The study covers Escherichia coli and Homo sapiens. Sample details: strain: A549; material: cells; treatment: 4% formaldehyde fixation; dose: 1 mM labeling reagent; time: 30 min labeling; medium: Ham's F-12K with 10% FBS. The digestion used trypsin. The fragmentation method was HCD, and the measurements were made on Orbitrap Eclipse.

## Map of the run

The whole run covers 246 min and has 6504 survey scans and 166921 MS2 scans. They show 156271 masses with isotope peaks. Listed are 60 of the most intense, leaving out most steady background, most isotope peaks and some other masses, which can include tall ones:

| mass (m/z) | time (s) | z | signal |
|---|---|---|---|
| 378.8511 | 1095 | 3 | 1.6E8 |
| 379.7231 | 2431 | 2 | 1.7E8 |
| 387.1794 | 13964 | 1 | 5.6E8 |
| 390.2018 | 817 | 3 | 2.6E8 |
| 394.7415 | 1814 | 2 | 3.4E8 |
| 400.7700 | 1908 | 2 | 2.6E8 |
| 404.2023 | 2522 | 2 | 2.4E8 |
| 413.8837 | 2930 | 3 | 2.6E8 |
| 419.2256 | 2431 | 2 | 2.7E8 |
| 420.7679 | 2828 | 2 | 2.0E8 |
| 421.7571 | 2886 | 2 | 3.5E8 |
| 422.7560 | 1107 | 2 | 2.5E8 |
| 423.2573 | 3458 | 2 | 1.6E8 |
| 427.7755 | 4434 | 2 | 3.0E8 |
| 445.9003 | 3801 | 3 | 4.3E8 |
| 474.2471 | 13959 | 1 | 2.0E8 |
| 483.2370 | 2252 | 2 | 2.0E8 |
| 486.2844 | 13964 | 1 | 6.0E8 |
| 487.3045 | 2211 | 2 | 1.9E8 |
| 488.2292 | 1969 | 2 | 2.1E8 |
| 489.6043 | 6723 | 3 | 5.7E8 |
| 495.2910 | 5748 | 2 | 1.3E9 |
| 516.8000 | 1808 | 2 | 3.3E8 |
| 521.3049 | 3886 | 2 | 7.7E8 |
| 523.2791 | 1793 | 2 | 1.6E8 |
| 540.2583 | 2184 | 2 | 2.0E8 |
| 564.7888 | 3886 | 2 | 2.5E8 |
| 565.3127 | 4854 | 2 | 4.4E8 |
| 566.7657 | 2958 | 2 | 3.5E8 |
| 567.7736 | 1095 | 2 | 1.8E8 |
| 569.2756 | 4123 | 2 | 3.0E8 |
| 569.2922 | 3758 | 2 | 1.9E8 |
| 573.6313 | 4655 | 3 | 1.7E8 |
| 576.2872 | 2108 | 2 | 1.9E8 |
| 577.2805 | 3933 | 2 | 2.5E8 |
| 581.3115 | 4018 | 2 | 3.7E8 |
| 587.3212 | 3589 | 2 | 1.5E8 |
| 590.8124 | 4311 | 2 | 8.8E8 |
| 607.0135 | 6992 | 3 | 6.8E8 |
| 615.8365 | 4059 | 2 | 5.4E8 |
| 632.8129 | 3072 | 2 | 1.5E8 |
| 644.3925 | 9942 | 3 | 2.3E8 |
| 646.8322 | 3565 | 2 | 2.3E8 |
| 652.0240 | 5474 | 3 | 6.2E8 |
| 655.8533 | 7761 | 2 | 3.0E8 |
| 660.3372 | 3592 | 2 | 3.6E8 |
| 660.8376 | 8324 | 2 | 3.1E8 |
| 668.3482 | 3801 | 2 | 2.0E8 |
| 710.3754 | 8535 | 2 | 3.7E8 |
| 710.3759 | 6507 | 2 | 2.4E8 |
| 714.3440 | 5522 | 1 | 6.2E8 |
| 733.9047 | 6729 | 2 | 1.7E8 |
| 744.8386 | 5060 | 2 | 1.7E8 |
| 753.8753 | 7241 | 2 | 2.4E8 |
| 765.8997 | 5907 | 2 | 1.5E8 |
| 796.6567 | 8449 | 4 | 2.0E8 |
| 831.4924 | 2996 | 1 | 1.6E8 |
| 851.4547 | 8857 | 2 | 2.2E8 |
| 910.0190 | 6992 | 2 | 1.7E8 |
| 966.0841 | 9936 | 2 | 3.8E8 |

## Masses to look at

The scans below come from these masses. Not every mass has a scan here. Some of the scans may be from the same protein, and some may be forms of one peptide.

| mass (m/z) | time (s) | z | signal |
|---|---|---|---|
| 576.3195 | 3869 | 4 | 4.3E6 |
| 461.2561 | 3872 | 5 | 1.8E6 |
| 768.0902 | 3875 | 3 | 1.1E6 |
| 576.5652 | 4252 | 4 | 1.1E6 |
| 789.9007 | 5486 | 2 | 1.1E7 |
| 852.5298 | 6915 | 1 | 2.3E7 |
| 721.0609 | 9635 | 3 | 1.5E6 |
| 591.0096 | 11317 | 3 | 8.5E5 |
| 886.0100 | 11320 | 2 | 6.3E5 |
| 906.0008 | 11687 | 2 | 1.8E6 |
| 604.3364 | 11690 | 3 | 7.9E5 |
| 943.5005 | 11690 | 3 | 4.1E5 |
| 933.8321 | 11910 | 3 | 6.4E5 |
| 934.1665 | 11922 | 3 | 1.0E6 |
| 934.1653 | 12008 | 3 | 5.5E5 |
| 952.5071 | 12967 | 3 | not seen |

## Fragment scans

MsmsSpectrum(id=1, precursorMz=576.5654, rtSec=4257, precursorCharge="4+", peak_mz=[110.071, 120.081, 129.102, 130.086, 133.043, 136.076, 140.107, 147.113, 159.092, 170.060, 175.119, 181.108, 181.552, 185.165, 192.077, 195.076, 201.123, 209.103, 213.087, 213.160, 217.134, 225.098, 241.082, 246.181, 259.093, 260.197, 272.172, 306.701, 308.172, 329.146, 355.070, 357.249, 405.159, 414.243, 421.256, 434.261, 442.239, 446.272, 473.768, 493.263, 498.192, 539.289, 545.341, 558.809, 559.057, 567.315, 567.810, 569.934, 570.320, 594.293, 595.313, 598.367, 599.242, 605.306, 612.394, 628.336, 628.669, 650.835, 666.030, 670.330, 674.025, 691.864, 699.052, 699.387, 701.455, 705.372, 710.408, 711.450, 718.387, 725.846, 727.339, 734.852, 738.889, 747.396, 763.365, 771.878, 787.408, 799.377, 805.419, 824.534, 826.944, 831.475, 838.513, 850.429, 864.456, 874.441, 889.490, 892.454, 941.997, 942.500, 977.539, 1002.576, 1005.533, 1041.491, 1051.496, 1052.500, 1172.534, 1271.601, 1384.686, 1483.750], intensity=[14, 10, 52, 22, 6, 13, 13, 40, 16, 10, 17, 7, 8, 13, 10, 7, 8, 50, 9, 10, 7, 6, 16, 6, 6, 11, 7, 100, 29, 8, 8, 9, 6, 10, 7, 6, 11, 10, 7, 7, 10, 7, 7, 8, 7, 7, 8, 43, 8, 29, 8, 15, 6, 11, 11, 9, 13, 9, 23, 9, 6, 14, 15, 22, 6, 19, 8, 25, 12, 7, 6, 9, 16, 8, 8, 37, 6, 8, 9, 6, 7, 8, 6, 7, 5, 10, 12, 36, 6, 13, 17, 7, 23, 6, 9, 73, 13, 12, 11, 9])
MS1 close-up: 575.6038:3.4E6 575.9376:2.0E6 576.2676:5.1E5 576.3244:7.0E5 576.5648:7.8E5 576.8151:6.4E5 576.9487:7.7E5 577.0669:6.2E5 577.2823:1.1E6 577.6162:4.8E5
Assignment: AHVIVMAATNRPN[Deamidated]SIDPALRR
Probability correct: 0.50
Competing matches: AHVIVMAATN[Deamidated]RPNSIDPALRR, probability 0.30
Protein: Transitional endoplasmic reticulum ATPase (VCP, P55072), if the peptide is right
Assigned peaks, assuming the first:
* 110.071 = imm H
* 175.119 = y1
* 181.108 = a2
* 209.103 = b2
* 306.701 = y5++
* 308.172 = b3
* 421.256 = b4
* 558.809 = y20++++
* 559.057 = y20++++ isotope
* 595.313 = y16+++
* 612.394 = y5
* 628.336 = y17+++
* 628.669 = y17+++ isotope
* 666.030 = y18+++
* 699.052 = y19+++
* 699.387 = y19+++ isotope
* 747.396 = y13-NH3++
* 826.944 = y15++
* 941.997 = y17++
* 942.500 = y17++ isotope

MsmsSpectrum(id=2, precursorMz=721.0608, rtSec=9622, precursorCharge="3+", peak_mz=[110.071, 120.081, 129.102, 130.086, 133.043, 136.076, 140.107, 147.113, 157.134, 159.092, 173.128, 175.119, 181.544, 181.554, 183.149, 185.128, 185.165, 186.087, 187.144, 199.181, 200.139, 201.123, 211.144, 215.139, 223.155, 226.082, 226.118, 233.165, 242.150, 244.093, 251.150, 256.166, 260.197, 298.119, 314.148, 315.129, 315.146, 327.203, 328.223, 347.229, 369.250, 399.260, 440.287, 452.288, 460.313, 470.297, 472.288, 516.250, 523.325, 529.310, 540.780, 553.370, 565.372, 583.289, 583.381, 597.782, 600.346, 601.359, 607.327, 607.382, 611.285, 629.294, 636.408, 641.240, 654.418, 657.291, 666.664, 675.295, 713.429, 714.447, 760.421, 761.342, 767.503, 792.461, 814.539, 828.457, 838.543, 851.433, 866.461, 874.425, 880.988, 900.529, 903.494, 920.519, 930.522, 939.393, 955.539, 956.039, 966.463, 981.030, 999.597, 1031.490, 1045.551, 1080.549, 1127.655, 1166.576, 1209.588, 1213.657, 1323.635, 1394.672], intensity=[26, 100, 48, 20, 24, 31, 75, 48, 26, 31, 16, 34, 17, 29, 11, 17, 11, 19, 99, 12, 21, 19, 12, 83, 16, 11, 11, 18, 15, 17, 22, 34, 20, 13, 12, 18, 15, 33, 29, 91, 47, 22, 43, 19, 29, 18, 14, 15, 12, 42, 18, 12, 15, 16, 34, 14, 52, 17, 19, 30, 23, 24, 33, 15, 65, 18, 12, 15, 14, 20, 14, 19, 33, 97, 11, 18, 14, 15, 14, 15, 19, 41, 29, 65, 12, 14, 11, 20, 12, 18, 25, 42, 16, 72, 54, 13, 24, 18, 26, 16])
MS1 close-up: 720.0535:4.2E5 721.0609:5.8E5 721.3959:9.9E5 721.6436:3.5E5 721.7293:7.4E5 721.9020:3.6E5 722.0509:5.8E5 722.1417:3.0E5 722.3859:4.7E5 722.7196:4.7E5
Assignment: TLLAK[Propionyl]AIANEC[Carbamidomethyl]QANFISIK
Probability correct: 0.90
Protein: Transitional endoplasmic reticulum ATPase (VCP, P55072)
Assigned peaks:
* 120.081 = imm F
* 129.102 = y1-H2O
* 130.086 = y1-NH3
* 133.043 = imm C(cam)
* 147.113 = y1
* 157.134 = int LA-CO
* 173.128 = int IS-CO
* 185.128 = int LA
* 186.087 = int AN
* 187.144 = a2
* 201.123 = int IS
* 215.139 = b2
* 226.082 = int NE-H2O
* 244.093 = int NE
* 256.166 = int AK[Propionyl]
* 260.197 = y2
* 314.148 = int QAN
* 315.129 = int ANE
* 327.203 = int AK[Propionyl]A
* 328.223 = b3
* 347.229 = y3
* 369.250 = int LAK[Propionyl]
* 399.260 = b4
* 440.287 = int LAK[Propionyl]A
* 460.313 = y4
* 540.780 = y9++
* 565.372 = b5-H2O
* 583.381 = b5
* 607.382 = y5
* 636.408 = b6-H2O
* 654.418 = b6
* 767.503 = b7
* 792.461 = y7
* 838.543 = b8
* 851.433 = b15++
* 903.494 = y8-NH3
* 920.519 = y8
* 1080.549 = y9
* 1209.588 = y10
* 1323.635 = y11
* 1394.672 = y12

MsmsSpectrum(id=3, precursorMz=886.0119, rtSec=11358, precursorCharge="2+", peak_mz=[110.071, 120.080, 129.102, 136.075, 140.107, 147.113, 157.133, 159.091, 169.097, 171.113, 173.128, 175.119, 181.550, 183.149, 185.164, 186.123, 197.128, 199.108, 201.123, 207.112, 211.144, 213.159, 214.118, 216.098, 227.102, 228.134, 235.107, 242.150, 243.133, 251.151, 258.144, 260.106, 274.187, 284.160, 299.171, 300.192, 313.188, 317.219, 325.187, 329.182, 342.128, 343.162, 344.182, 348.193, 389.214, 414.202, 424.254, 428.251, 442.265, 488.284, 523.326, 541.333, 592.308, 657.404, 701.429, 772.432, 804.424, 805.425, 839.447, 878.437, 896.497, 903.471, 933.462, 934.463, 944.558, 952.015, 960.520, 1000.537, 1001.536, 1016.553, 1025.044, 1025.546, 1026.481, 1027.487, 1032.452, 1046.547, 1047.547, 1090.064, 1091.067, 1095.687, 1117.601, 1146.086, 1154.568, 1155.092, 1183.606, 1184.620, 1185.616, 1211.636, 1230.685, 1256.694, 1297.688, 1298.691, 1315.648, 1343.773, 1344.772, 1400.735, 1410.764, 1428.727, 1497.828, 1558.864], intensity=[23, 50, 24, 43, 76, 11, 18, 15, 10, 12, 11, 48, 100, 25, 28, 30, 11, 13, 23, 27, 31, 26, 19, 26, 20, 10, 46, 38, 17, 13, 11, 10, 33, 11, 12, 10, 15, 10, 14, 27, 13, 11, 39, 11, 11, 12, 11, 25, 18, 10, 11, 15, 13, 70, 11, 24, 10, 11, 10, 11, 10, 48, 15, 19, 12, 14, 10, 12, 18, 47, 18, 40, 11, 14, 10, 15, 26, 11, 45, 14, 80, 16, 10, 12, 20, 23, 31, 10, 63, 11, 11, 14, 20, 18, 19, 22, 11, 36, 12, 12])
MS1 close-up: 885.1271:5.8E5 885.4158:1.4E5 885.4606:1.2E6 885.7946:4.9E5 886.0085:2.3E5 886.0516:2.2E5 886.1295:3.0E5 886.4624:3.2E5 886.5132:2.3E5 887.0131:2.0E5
Assignment: IVSQLLTLMDGLK[Propionyl]QR
Probability correct: 0.90
Protein: Transitional endoplasmic reticulum ATPase (VCP, P55072)
Assigned peaks:
* 175.119 = y1
* 185.164 = a2
* 213.159 = b2
* 300.192 = b3
* 329.182 = int SQL
* 428.251 = b4
* 442.265 = int SQLL
* 523.326 = b5-H2O
* 541.333 = b5
* 657.404 = y5
* 772.432 = y6
* 903.471 = y7
* 1016.553 = y8
* 1117.601 = y9
* 1230.685 = y10
* 1343.773 = y11
* 1344.772 = y11 isotope
* 1558.864 = y13

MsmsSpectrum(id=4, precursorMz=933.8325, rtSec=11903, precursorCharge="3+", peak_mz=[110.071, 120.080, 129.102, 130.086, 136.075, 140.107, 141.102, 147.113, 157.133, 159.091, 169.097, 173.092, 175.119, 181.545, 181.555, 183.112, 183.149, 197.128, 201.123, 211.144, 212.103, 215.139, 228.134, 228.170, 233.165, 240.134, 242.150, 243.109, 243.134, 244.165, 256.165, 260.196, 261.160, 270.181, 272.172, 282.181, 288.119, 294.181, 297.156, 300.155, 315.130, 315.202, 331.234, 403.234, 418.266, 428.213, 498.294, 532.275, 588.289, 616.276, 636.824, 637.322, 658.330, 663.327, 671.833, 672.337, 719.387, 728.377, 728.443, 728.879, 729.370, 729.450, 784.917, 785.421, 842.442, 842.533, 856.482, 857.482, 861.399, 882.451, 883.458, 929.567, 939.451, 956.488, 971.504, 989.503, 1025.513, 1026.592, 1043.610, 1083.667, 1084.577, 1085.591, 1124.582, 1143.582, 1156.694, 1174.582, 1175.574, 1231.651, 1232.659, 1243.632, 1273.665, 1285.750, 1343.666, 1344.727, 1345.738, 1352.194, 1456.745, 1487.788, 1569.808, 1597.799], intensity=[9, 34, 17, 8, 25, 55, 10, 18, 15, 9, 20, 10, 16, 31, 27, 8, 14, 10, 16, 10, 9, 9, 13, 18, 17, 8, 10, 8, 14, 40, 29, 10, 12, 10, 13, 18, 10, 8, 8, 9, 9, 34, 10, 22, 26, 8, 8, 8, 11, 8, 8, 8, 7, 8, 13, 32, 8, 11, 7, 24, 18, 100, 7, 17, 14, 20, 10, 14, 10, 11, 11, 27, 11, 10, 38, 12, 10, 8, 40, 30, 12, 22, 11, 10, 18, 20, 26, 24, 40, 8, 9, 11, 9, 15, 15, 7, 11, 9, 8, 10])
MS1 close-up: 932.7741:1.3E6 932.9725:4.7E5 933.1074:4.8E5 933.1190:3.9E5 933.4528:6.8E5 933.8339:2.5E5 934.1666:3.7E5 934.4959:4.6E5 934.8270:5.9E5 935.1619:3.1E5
Assignment: K[Propionyl]AFEEAEKNAPAIIFIDELDAIAPK
Probability correct: 0.90
Protein: Transitional endoplasmic reticulum ATPase (VCP, P55072)
Assigned peaks:
* 120.080 = imm F
* 129.102 = y1-H2O
* 130.086 = y1-NH3
* 147.113 = y1
* 157.133 = a1
* 228.170 = a2
* 240.134 = int APA
* 244.165 = y2
* 256.165 = b2
* 282.181 = int PAI
* 300.155 = int LDA
* 315.202 = y3
* 403.234 = b3
* 532.275 = b4
* 663.327 = b12-NH3++
* 671.833 = b12++
* 728.377 = b13++
* 784.917 = b14++
* 856.482 = y8
* 861.399 = b7
* 971.504 = y9
* 1084.577 = y10
* 1174.582 = b10
* 1231.651 = y11

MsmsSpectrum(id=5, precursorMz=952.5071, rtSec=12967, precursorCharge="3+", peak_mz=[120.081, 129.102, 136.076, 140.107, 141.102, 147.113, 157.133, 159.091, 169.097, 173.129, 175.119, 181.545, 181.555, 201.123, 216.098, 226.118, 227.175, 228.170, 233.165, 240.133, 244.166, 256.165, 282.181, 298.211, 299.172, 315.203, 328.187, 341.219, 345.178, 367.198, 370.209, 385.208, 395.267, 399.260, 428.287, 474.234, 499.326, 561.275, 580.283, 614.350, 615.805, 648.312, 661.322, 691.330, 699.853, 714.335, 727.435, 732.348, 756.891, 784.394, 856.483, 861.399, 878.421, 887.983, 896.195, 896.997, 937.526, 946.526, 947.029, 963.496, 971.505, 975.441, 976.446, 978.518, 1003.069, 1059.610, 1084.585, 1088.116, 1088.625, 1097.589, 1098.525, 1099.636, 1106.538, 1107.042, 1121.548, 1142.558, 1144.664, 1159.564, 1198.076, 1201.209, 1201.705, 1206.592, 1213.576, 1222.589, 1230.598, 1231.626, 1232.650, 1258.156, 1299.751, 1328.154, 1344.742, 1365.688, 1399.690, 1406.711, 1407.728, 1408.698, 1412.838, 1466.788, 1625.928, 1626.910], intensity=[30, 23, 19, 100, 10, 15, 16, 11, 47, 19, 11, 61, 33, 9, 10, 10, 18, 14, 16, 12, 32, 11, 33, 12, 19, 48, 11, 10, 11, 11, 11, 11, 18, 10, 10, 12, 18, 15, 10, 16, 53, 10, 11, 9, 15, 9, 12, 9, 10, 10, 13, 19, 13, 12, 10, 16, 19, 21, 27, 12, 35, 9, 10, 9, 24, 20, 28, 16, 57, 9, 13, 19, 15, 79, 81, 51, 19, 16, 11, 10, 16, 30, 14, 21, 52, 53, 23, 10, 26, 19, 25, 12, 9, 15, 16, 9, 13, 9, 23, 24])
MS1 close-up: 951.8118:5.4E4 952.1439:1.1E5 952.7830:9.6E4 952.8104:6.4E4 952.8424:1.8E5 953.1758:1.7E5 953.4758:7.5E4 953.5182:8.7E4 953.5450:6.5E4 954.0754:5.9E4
Relative to scan 4, this peptide measures about 56.02 Da heavier. The peaks in common include that scan's b2, b7, y1, y2, y3, y8, y9 and y10. Moved by the same mass, divided by the ion's charge: scan 4's b10 to 1230.598, b12++ to 699.853.
Assignment: K[Propionyl]AFEEAEK[Propionyl]NAPAIIFIDELDAIAPK
Probability correct: 0.70
Competing matches: [Propionyl]-KAFEEAEK[Propionyl]NAPAIIFIDELDAIAPK, probability 0.15
Protein: Transitional endoplasmic reticulum ATPase (VCP, P55072)
Assigned peaks, assuming the first:
* 120.081 = imm F
* 129.102 = y1-H2O
* 147.113 = y1
* 157.133 = a1
* 228.170 = a2
* 240.133 = int APA
* 244.166 = y2
* 256.165 = b2
* 282.181 = int PAI
* 298.211 = int AII
* 315.203 = y3
* 367.198 = int AEK[Propionyl]-H2O
* 370.209 = int K[Propionyl]NA
* 385.208 = int AEK[Propionyl]
* 395.267 = int PAII
* 428.287 = y4
* 499.326 = y5
* 580.283 = b9++
* 614.350 = y6
* 615.805 = b10++
* 661.322 = b5
* 691.330 = b12-NH3++
* 699.853 = b12++
* 727.435 = y7
* 856.483 = y8
* 861.399 = b7
* 896.997 = y17-H2O++
* 971.505 = y9
* 1084.585 = y10
* 1159.564 = b9
* 1213.576 = b10-NH3
* 1230.598 = b10
* 1344.742 = y12
* 1625.928 = y15

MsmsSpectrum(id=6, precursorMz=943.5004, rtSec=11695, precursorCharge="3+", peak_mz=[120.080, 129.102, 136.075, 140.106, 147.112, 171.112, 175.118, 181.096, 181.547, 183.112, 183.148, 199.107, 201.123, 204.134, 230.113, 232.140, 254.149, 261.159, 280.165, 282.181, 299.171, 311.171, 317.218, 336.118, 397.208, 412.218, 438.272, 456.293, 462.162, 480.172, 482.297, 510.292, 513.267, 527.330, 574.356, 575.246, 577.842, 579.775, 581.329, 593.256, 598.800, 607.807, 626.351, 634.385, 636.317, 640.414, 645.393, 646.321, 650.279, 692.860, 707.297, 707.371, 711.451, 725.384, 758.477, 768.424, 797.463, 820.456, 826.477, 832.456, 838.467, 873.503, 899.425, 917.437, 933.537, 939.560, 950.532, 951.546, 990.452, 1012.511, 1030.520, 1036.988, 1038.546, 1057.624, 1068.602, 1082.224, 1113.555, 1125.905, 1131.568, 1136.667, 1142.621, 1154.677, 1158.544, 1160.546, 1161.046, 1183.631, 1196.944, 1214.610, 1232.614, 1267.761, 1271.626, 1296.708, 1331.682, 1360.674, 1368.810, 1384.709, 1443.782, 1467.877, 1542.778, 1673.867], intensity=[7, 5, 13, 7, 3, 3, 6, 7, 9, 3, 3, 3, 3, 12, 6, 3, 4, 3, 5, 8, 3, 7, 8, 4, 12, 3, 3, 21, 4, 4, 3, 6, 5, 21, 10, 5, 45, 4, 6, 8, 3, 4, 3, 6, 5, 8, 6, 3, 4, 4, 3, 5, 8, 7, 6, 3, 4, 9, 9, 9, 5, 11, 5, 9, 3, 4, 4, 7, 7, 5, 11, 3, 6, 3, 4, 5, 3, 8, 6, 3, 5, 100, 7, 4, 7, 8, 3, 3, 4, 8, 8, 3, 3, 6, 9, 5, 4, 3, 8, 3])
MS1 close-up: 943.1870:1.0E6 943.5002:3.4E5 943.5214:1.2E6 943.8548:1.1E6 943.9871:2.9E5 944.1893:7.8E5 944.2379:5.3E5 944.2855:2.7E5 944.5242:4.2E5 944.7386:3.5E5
Assignment: AFEEAEKNAPAIIFIDELDAIAPK[Propionyl]R selected as M+1
Probability correct: 0.90
Protein: Transitional endoplasmic reticulum ATPase (VCP, P55072)
Assigned peaks:
* 120.080 = imm F
* 175.118 = y1
* 456.293 = y3
* 527.330 = y4
* 579.775 = b11++
* 636.317 = b12++
* 640.414 = y5
* 692.860 = b13++
* 711.451 = y6
* 826.477 = y7
* 939.560 = y8
* 990.452 = b9
* 1068.602 = y9
* 1158.544 = b11
* 1183.631 = y10
* 1271.626 = b12
* 1296.708 = y11
* 1384.709 = b13
* 1443.782 = y12

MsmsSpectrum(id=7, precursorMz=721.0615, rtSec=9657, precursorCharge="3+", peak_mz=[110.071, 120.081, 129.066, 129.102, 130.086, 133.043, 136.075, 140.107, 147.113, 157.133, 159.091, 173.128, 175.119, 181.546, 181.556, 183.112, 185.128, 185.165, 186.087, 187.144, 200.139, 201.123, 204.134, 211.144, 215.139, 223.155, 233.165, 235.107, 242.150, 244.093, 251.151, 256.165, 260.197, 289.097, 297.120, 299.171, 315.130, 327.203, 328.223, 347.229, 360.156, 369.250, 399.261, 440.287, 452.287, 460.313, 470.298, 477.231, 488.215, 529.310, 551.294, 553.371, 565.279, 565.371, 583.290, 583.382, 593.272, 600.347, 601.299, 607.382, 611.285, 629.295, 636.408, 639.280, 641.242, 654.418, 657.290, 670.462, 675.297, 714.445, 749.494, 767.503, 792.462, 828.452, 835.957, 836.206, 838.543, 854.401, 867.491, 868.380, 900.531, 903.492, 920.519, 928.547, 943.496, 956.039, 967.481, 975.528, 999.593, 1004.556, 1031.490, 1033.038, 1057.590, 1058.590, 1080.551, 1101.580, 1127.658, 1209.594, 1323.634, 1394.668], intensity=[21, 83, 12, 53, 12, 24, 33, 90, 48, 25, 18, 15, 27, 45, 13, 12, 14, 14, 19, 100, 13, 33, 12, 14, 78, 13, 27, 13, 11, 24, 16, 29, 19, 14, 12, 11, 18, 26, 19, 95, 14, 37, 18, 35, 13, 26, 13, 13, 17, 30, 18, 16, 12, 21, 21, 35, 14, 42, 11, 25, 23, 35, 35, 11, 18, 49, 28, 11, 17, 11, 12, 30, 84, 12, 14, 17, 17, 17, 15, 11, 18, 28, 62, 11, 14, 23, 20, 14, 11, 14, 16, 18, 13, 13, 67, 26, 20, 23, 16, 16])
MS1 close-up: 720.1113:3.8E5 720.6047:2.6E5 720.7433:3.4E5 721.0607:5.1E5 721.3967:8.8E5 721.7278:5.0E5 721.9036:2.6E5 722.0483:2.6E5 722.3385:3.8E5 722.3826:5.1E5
The same precursor as scan 2. Shared peaks include that scan's y4, y5, y7, y8, y9, y10, y11 and y12.
Assignment: TLLAK[Propionyl]AIANEC[Carbamidomethyl]QANFISIK
Probability correct: 0.90
Protein: Transitional endoplasmic reticulum ATPase (VCP, P55072)
Assigned peaks:
* 120.081 = imm F
* 129.102 = y1-H2O
* 130.086 = y1-NH3
* 133.043 = imm C(cam)
* 147.113 = y1
* 157.133 = int LA-CO
* 173.128 = int IS-CO
* 183.112 = int IS-H2O
* 185.128 = int LA
* 186.087 = int AN
* 187.144 = a2
* 201.123 = int IS
* 215.139 = b2
* 244.093 = int NE
* 256.165 = int AK[Propionyl]
* 260.197 = y2
* 289.097 = int C[Carbamidomethyl]Q
* 297.120 = int ANE-H2O
* 299.171 = int IAN
* 315.130 = int ANE
* 327.203 = int AK[Propionyl]A
* 328.223 = b3
* 347.229 = y3
* 369.250 = int LAK[Propionyl]
* 399.261 = b4
* 440.287 = int LAK[Propionyl]A
* 460.313 = y4
* 565.371 = b5-H2O
* 583.382 = b5
* 607.382 = y5
* 636.408 = b6-H2O
* 654.418 = b6
* 749.494 = b7-H2O
* 767.503 = b7
* 792.462 = y7
* 838.543 = b8
* 903.492 = y8-NH3
* 920.519 = y8
* 1080.551 = y9
* 1209.594 = y10
* 1323.634 = y11
* 1394.668 = y12

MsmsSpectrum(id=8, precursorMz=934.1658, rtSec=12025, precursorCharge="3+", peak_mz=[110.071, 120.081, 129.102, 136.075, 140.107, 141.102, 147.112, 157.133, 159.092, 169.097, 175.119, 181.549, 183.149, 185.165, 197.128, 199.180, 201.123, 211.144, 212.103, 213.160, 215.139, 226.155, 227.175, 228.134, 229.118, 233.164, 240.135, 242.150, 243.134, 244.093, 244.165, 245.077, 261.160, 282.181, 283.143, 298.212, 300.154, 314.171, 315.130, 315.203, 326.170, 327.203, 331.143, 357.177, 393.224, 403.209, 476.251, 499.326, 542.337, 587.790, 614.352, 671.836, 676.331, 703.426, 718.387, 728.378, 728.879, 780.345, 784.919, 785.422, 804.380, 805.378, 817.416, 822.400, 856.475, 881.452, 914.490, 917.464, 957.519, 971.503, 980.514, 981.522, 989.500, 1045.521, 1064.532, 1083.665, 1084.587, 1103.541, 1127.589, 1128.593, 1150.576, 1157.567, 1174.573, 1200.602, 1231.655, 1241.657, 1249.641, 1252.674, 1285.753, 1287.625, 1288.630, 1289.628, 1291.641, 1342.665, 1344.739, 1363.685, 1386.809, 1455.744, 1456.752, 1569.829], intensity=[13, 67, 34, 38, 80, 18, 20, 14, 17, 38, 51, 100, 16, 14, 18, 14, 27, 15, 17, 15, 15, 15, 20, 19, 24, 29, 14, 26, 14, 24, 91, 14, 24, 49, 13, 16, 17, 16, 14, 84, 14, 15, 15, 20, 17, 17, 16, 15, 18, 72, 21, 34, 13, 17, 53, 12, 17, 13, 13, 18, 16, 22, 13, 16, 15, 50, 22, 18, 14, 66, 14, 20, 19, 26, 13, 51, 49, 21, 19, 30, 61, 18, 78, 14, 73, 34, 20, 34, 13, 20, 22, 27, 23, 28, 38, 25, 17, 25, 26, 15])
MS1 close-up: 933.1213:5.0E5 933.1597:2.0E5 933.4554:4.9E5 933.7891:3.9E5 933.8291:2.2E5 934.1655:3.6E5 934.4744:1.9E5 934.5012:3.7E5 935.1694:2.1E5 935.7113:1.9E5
Assignment: KAFEEAEK[Propionyl]NAPAIIFIDELDAIAPK selected as M+1
Probability correct: 0.90
Protein: Transitional endoplasmic reticulum ATPase (VCP, P55072)
Assigned peaks:
* 120.081 = imm F
* 129.102 = y1-H2O
* 147.112 = y1
* 226.155 = y2-H2O
* 240.135 = int APA
* 244.165 = y2
* 282.181 = int PAI
* 283.143 = int NAP
* 298.212 = int AII
* 300.154 = int LDA
* 315.203 = y3
* 476.251 = b4
* 499.326 = y5
* 542.337 = int PAIIF
* 587.790 = b10++
* 614.352 = y6
* 671.836 = b12++
* 676.331 = b6
* 728.378 = b13++
* 728.879 = b13++ isotope
* 784.919 = b14++
* 785.422 = b14++ isotope
* 805.378 = b7
* 856.475 = y8
* 971.503 = y9
* 989.500 = b8
* 1084.587 = y10
* 1103.541 = b9
* 1174.573 = b10
* 1231.655 = y11
* 1342.665 = b12
* 1344.739 = y12
* 1455.744 = b13
* 1456.752 = b13 isotope

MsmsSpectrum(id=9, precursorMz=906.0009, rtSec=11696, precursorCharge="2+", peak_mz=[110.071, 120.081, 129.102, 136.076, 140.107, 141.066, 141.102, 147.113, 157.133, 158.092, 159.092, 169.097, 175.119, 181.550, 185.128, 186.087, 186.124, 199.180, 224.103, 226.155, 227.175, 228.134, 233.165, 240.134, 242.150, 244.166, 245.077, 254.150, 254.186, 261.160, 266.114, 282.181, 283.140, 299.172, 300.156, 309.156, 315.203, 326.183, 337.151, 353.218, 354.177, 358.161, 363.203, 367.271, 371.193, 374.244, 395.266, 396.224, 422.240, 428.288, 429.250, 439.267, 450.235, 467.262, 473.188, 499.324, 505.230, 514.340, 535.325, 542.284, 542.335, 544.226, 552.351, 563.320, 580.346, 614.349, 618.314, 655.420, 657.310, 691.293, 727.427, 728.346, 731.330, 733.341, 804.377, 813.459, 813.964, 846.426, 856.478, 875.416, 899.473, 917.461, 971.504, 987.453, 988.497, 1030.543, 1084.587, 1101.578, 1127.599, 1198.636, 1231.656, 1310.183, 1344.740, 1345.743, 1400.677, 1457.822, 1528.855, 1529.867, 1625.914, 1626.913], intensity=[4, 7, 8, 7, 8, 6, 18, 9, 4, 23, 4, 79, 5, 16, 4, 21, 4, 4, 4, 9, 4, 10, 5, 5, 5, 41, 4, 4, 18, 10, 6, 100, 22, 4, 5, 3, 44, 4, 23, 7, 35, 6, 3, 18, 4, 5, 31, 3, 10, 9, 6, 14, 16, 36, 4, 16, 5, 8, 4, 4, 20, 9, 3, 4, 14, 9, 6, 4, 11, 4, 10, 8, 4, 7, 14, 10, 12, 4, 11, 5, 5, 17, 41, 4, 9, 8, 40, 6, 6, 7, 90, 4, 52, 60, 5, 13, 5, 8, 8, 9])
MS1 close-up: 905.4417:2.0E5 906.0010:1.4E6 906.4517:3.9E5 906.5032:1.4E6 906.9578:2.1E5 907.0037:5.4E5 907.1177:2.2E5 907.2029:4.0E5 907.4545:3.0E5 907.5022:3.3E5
Compared with scan 4, the neutral mass is about 988.49 Da lighter. Recurring here: scan 4's y1, y2, y3, y8, y9 and y11.
Assignment: NAPAIIFIDELDAIAPK
Probability correct: 0.99
Protein: Transitional endoplasmic reticulum ATPase (VCP, P55072)
Assigned peaks:
* 120.081 = imm F
* 129.102 = y1-H2O
* 141.102 = int AP-CO
* 147.113 = y1
* 157.133 = int AI-CO
* 158.092 = a2
* 169.097 = int AP
* 185.128 = int AI
* 186.087 = b2
* 199.180 = int II-CO
* 226.155 = y2-H2O
* 227.175 = int II
* 233.165 = int IF-CO
* 240.134 = int APA
* 244.166 = y2
* 245.077 = int DE
* 261.160 = int IF
* 266.114 = b3-NH3
* 282.181 = int PAI
* 283.140 = b3
* 300.156 = int LDA
* 315.203 = y3
* 326.183 = a4
* 337.151 = b4-NH3
* 353.218 = int APAI
* 354.177 = b4
* 358.161 = int IDE
* 371.193 = int DAIA
* 374.244 = int IIF
* 395.266 = int PAII
* 428.288 = y4
* 439.267 = a5
* 450.235 = b5-NH3
* 467.262 = b5
* 473.188 = int DELD
* 499.324 = y5
* 505.230 = int FIDE
* 542.335 = int PAIIF
* 552.351 = a6
* 563.320 = b6-NH3
* 580.346 = b6
* 614.349 = y6
* 655.420 = int PAIIFI
* 813.459 = y15++
* 813.964 = y15++ isotope
* 856.478 = y8
* 971.504 = y9
* 1231.656 = y11
* 1344.740 = y12
* 1345.743 = y12 isotope
* 1457.822 = y13
* 1528.855 = y14
* 1529.867 = y14 isotope
* 1625.914 = y15
* 1626.913 = y15 isotope

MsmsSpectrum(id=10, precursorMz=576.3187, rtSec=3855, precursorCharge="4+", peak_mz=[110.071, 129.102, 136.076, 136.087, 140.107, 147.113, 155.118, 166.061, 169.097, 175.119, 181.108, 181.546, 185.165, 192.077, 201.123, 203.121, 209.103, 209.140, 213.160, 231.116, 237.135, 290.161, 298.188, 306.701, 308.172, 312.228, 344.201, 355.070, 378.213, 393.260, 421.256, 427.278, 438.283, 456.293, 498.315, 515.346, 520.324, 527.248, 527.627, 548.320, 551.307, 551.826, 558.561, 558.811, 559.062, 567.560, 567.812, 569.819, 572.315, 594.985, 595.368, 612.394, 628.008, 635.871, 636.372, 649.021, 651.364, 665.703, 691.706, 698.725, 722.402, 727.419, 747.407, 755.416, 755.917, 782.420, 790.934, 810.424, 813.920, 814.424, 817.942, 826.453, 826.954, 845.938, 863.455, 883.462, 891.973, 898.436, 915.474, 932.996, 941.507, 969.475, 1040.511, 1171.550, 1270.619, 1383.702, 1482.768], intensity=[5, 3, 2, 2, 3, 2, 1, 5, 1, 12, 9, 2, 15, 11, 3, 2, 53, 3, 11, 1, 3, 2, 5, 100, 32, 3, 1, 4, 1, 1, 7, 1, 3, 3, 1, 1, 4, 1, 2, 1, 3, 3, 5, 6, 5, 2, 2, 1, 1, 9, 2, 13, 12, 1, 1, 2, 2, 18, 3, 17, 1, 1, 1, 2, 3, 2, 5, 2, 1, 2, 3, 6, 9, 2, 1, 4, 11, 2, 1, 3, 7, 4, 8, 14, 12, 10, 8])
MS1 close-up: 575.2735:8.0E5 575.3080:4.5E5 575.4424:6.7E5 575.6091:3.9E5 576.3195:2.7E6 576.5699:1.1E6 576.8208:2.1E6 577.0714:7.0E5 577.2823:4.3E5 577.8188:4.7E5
Assignment: AHVIVMAATNRPNSIDPALRR
Probability correct: 0.99
Protein: Transitional endoplasmic reticulum ATPase (VCP, P55072)
Assigned peaks:
* 110.071 = imm H
* 169.097 = int PA
* 175.119 = y1
* 181.108 = a2
* 185.165 = int VI-CO
* 201.123 = int SI
* 203.121 = int VM-CO
* 209.103 = b2
* 209.140 = int HV-CO
* 213.160 = int VI
* 231.116 = int VM
* 237.135 = int HV
* 290.161 = b3-H2O
* 298.188 = y5-NH3++
* 306.701 = y5++
* 308.172 = b3
* 312.228 = int VIV
* 344.201 = int IVM
* 393.260 = a4
* 421.256 = b4
* 427.278 = y3-NH3
* 438.283 = int PALR
* 498.315 = y4-NH3
* 515.346 = y4
* 520.324 = b5
* 527.248 = int PNSID
* 527.627 = y14+++
* 551.307 = y15+++
* 558.561 = y20++++
* 558.811 = y20++++ isotope
* 559.062 = y20++++ 2nd isotope
* 569.819 = y10++
* 594.985 = y16+++
* 595.368 = y5-NH3
* 612.394 = y5
* 628.008 = y17+++
* 651.364 = b6
* 665.703 = y18+++
* 698.725 = y19+++
* 722.402 = b7
* 727.419 = y6
* 755.416 = y13++
* 755.917 = y13++ isotope
* 782.420 = y14-NH3++
* 790.934 = y14++
* 817.942 = y15-NH3++
* 826.453 = y15++
* 826.954 = y15++ isotope
* 845.938 = b16++
* 883.462 = y16-NH3++
* 891.973 = y16++
* 932.996 = y17-NH3++
* 941.507 = y17++

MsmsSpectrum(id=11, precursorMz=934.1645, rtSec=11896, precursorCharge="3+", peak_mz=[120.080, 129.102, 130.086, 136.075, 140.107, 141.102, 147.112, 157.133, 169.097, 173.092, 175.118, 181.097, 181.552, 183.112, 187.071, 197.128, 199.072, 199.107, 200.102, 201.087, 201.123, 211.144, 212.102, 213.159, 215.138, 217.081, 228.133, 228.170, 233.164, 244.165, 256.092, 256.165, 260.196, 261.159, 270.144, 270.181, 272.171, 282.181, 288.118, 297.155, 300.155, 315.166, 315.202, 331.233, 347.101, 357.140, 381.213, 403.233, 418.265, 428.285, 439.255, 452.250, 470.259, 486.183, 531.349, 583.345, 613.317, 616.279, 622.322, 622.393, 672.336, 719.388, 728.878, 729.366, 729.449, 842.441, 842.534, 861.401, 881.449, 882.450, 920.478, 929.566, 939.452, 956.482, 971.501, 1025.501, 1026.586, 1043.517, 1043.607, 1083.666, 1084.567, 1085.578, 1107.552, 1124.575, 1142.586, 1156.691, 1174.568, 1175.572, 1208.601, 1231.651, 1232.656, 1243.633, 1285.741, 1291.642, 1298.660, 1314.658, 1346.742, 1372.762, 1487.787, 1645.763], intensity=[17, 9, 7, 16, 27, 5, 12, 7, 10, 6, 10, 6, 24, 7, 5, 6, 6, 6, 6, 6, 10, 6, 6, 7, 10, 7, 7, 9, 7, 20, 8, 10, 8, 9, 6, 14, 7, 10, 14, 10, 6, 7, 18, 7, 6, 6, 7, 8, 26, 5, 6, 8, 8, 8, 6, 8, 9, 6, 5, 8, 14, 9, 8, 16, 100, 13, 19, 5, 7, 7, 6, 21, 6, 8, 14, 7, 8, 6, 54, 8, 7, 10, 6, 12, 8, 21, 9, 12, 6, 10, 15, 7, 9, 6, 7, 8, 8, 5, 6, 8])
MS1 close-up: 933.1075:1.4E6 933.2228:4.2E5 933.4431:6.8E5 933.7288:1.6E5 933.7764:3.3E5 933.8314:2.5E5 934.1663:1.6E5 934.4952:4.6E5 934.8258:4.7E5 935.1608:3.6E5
Assignment: KAFEEAEK[Carbamidomethyl]NAPAIIFIDELDAIAPK
Probability correct: 0.25
Protein: Transitional endoplasmic reticulum ATPase (VCP, P55072), if the peptide is right
Assigned peaks:
* 120.080 = imm F
* 129.102 = y1-H2O
* 130.086 = y1-NH3
* 147.112 = y1
* 183.112 = b2-NH3
* 244.165 = y2
* 315.202 = y3
* 428.285 = y4
* 672.336 = b12++
* 728.878 = b13++
* 971.501 = y9
* 1142.586 = b20-H2O++
* 1175.572 = b10
* 1231.651 = y11
* 1243.633 = b22++

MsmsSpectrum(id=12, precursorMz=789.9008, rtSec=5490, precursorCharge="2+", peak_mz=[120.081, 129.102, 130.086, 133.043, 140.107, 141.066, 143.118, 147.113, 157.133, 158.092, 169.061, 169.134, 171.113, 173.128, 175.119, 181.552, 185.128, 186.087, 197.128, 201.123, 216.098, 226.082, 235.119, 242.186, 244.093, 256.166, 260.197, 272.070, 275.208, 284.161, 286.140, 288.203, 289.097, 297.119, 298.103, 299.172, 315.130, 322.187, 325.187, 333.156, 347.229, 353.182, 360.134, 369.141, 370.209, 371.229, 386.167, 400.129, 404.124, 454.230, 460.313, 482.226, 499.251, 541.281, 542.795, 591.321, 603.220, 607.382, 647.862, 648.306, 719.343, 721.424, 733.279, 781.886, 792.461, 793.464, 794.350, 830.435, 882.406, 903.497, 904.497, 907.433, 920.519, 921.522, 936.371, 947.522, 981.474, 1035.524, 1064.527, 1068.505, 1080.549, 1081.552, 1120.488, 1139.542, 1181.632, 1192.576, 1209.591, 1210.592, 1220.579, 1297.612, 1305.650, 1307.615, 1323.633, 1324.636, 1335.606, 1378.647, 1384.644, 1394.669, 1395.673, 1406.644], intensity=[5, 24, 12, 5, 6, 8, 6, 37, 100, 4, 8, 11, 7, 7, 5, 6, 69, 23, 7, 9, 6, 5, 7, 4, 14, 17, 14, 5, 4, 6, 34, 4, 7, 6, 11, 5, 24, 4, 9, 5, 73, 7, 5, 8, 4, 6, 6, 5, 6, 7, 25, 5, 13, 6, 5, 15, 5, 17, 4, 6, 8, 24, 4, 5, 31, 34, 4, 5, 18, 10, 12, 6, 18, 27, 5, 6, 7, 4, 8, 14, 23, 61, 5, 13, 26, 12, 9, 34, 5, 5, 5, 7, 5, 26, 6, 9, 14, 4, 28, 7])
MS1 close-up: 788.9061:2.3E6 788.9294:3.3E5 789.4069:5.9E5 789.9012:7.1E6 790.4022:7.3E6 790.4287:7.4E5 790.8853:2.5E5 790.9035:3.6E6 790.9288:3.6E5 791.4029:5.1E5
Relative to scan 2, the neutral mass is about 582.37 Da lighter. Recurring here: scan 2's y4, y5, y7, y8, y9, y10, y11 and y12. Moved by the same mass: that scan's b7 to 185.128 (b2 here), b8 to 256.166 (b3 here).
Assignment: AIANEC[Carbamidomethyl]QANFISIK
Probability correct: 0.99
Protein: Transitional endoplasmic reticulum ATPase (VCP, P55072)
Assigned peaks:
* 120.081 = imm F
* 129.102 = y1-H2O
* 130.086 = y1-NH3
* 133.043 = imm C(cam)
* 147.113 = y1
* 157.133 = a2
* 158.092 = int AN-CO
* 173.128 = int IS-CO
* 185.128 = b2
* 186.087 = int AN
* 201.123 = int IS
* 216.098 = int NE-CO
* 226.082 = int NE-H2O
* 242.186 = y2-H2O
* 244.093 = int NE
* 256.166 = b3
* 260.197 = y2
* 289.097 = int C[Carbamidomethyl]Q
* 297.119 = int ANE-H2O
* 299.172 = int IAN
* 315.130 = int ANE
* 333.156 = int ANF
* 347.229 = y3
* 353.182 = b4-NH3
* 360.134 = int C[Carbamidomethyl]QA
* 370.209 = b4
* 404.124 = int NEC[Carbamidomethyl]
* 460.313 = y4
* 482.226 = b5-NH3
* 499.251 = b5
* 607.382 = y5
* 721.424 = y6
* 792.461 = y7
* 903.497 = y8-NH3
* 904.497 = y8-NH3 isotope
* 920.519 = y8
* 1080.549 = y9
* 1192.576 = y10-NH3
* 1209.591 = y10
* 1323.633 = y11
* 1394.669 = y12
Further peaks fit a co-eluting peptide: AVDIPHMDIEALKK [z=2] - b2 171.113, y2 275.208, b3 286.140, y8 947.522, y10 1181.632, b12 1305.650

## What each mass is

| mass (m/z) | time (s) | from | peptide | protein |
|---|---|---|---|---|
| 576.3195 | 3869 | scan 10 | AHVIVMAATNRPNSIDPALRR | VCP |
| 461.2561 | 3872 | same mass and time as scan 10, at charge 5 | AHVIVMAATNRPNSIDPALRR | VCP |
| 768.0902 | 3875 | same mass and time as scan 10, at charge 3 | AHVIVMAATNRPNSIDPALRR | VCP |
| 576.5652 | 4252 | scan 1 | AHVIVMAATNRPN[Deamidated]SIDPALRR (only a guess) | VCP, if the peptide is right |
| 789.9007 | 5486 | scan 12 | AIANEC[Carbamidomethyl]QANFISIK | VCP |
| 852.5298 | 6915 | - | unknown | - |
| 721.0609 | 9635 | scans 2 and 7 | TLLAK[Propionyl]AIANEC[Carbamidomethyl]QANFISIK | VCP |
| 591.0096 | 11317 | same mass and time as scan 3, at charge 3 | IVSQLLTLMDGLK[Propionyl]QR | VCP |
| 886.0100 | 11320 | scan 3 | IVSQLLTLMDGLK[Propionyl]QR | VCP |
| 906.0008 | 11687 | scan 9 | NAPAIIFIDELDAIAPK | VCP |
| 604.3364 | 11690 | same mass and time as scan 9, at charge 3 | NAPAIIFIDELDAIAPK | VCP |
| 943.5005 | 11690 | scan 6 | AFEEAEKNAPAIIFIDELDAIAPK[Propionyl]R selected as M+1 | VCP |
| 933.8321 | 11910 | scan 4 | K[Propionyl]AFEEAEKNAPAIIFIDELDAIAPK | VCP |
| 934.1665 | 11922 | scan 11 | KAFEEAEK[Carbamidomethyl]NAPAIIFIDELDAIAPK (only a guess) | VCP, if the peptide is right |
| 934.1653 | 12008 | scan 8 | KAFEEAEK[Propionyl]NAPAIIFIDELDAIAPK selected as M+1 | VCP |
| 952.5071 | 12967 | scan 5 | K[Propionyl]AFEEAEK[Propionyl]NAPAIIFIDELDAIAPK (site uncertain) | VCP |

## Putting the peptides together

- Scans 2, 3, 4, 5, 6, 7, 8, 9, 10 and 12: 7 peptides of Transitional endoplasmic reticulum ATPase (VCP, P55072). These scans cover residues 288-313, 324-359 and 525-543 of its 806 residues. Scans 1 and 11 may belong here too.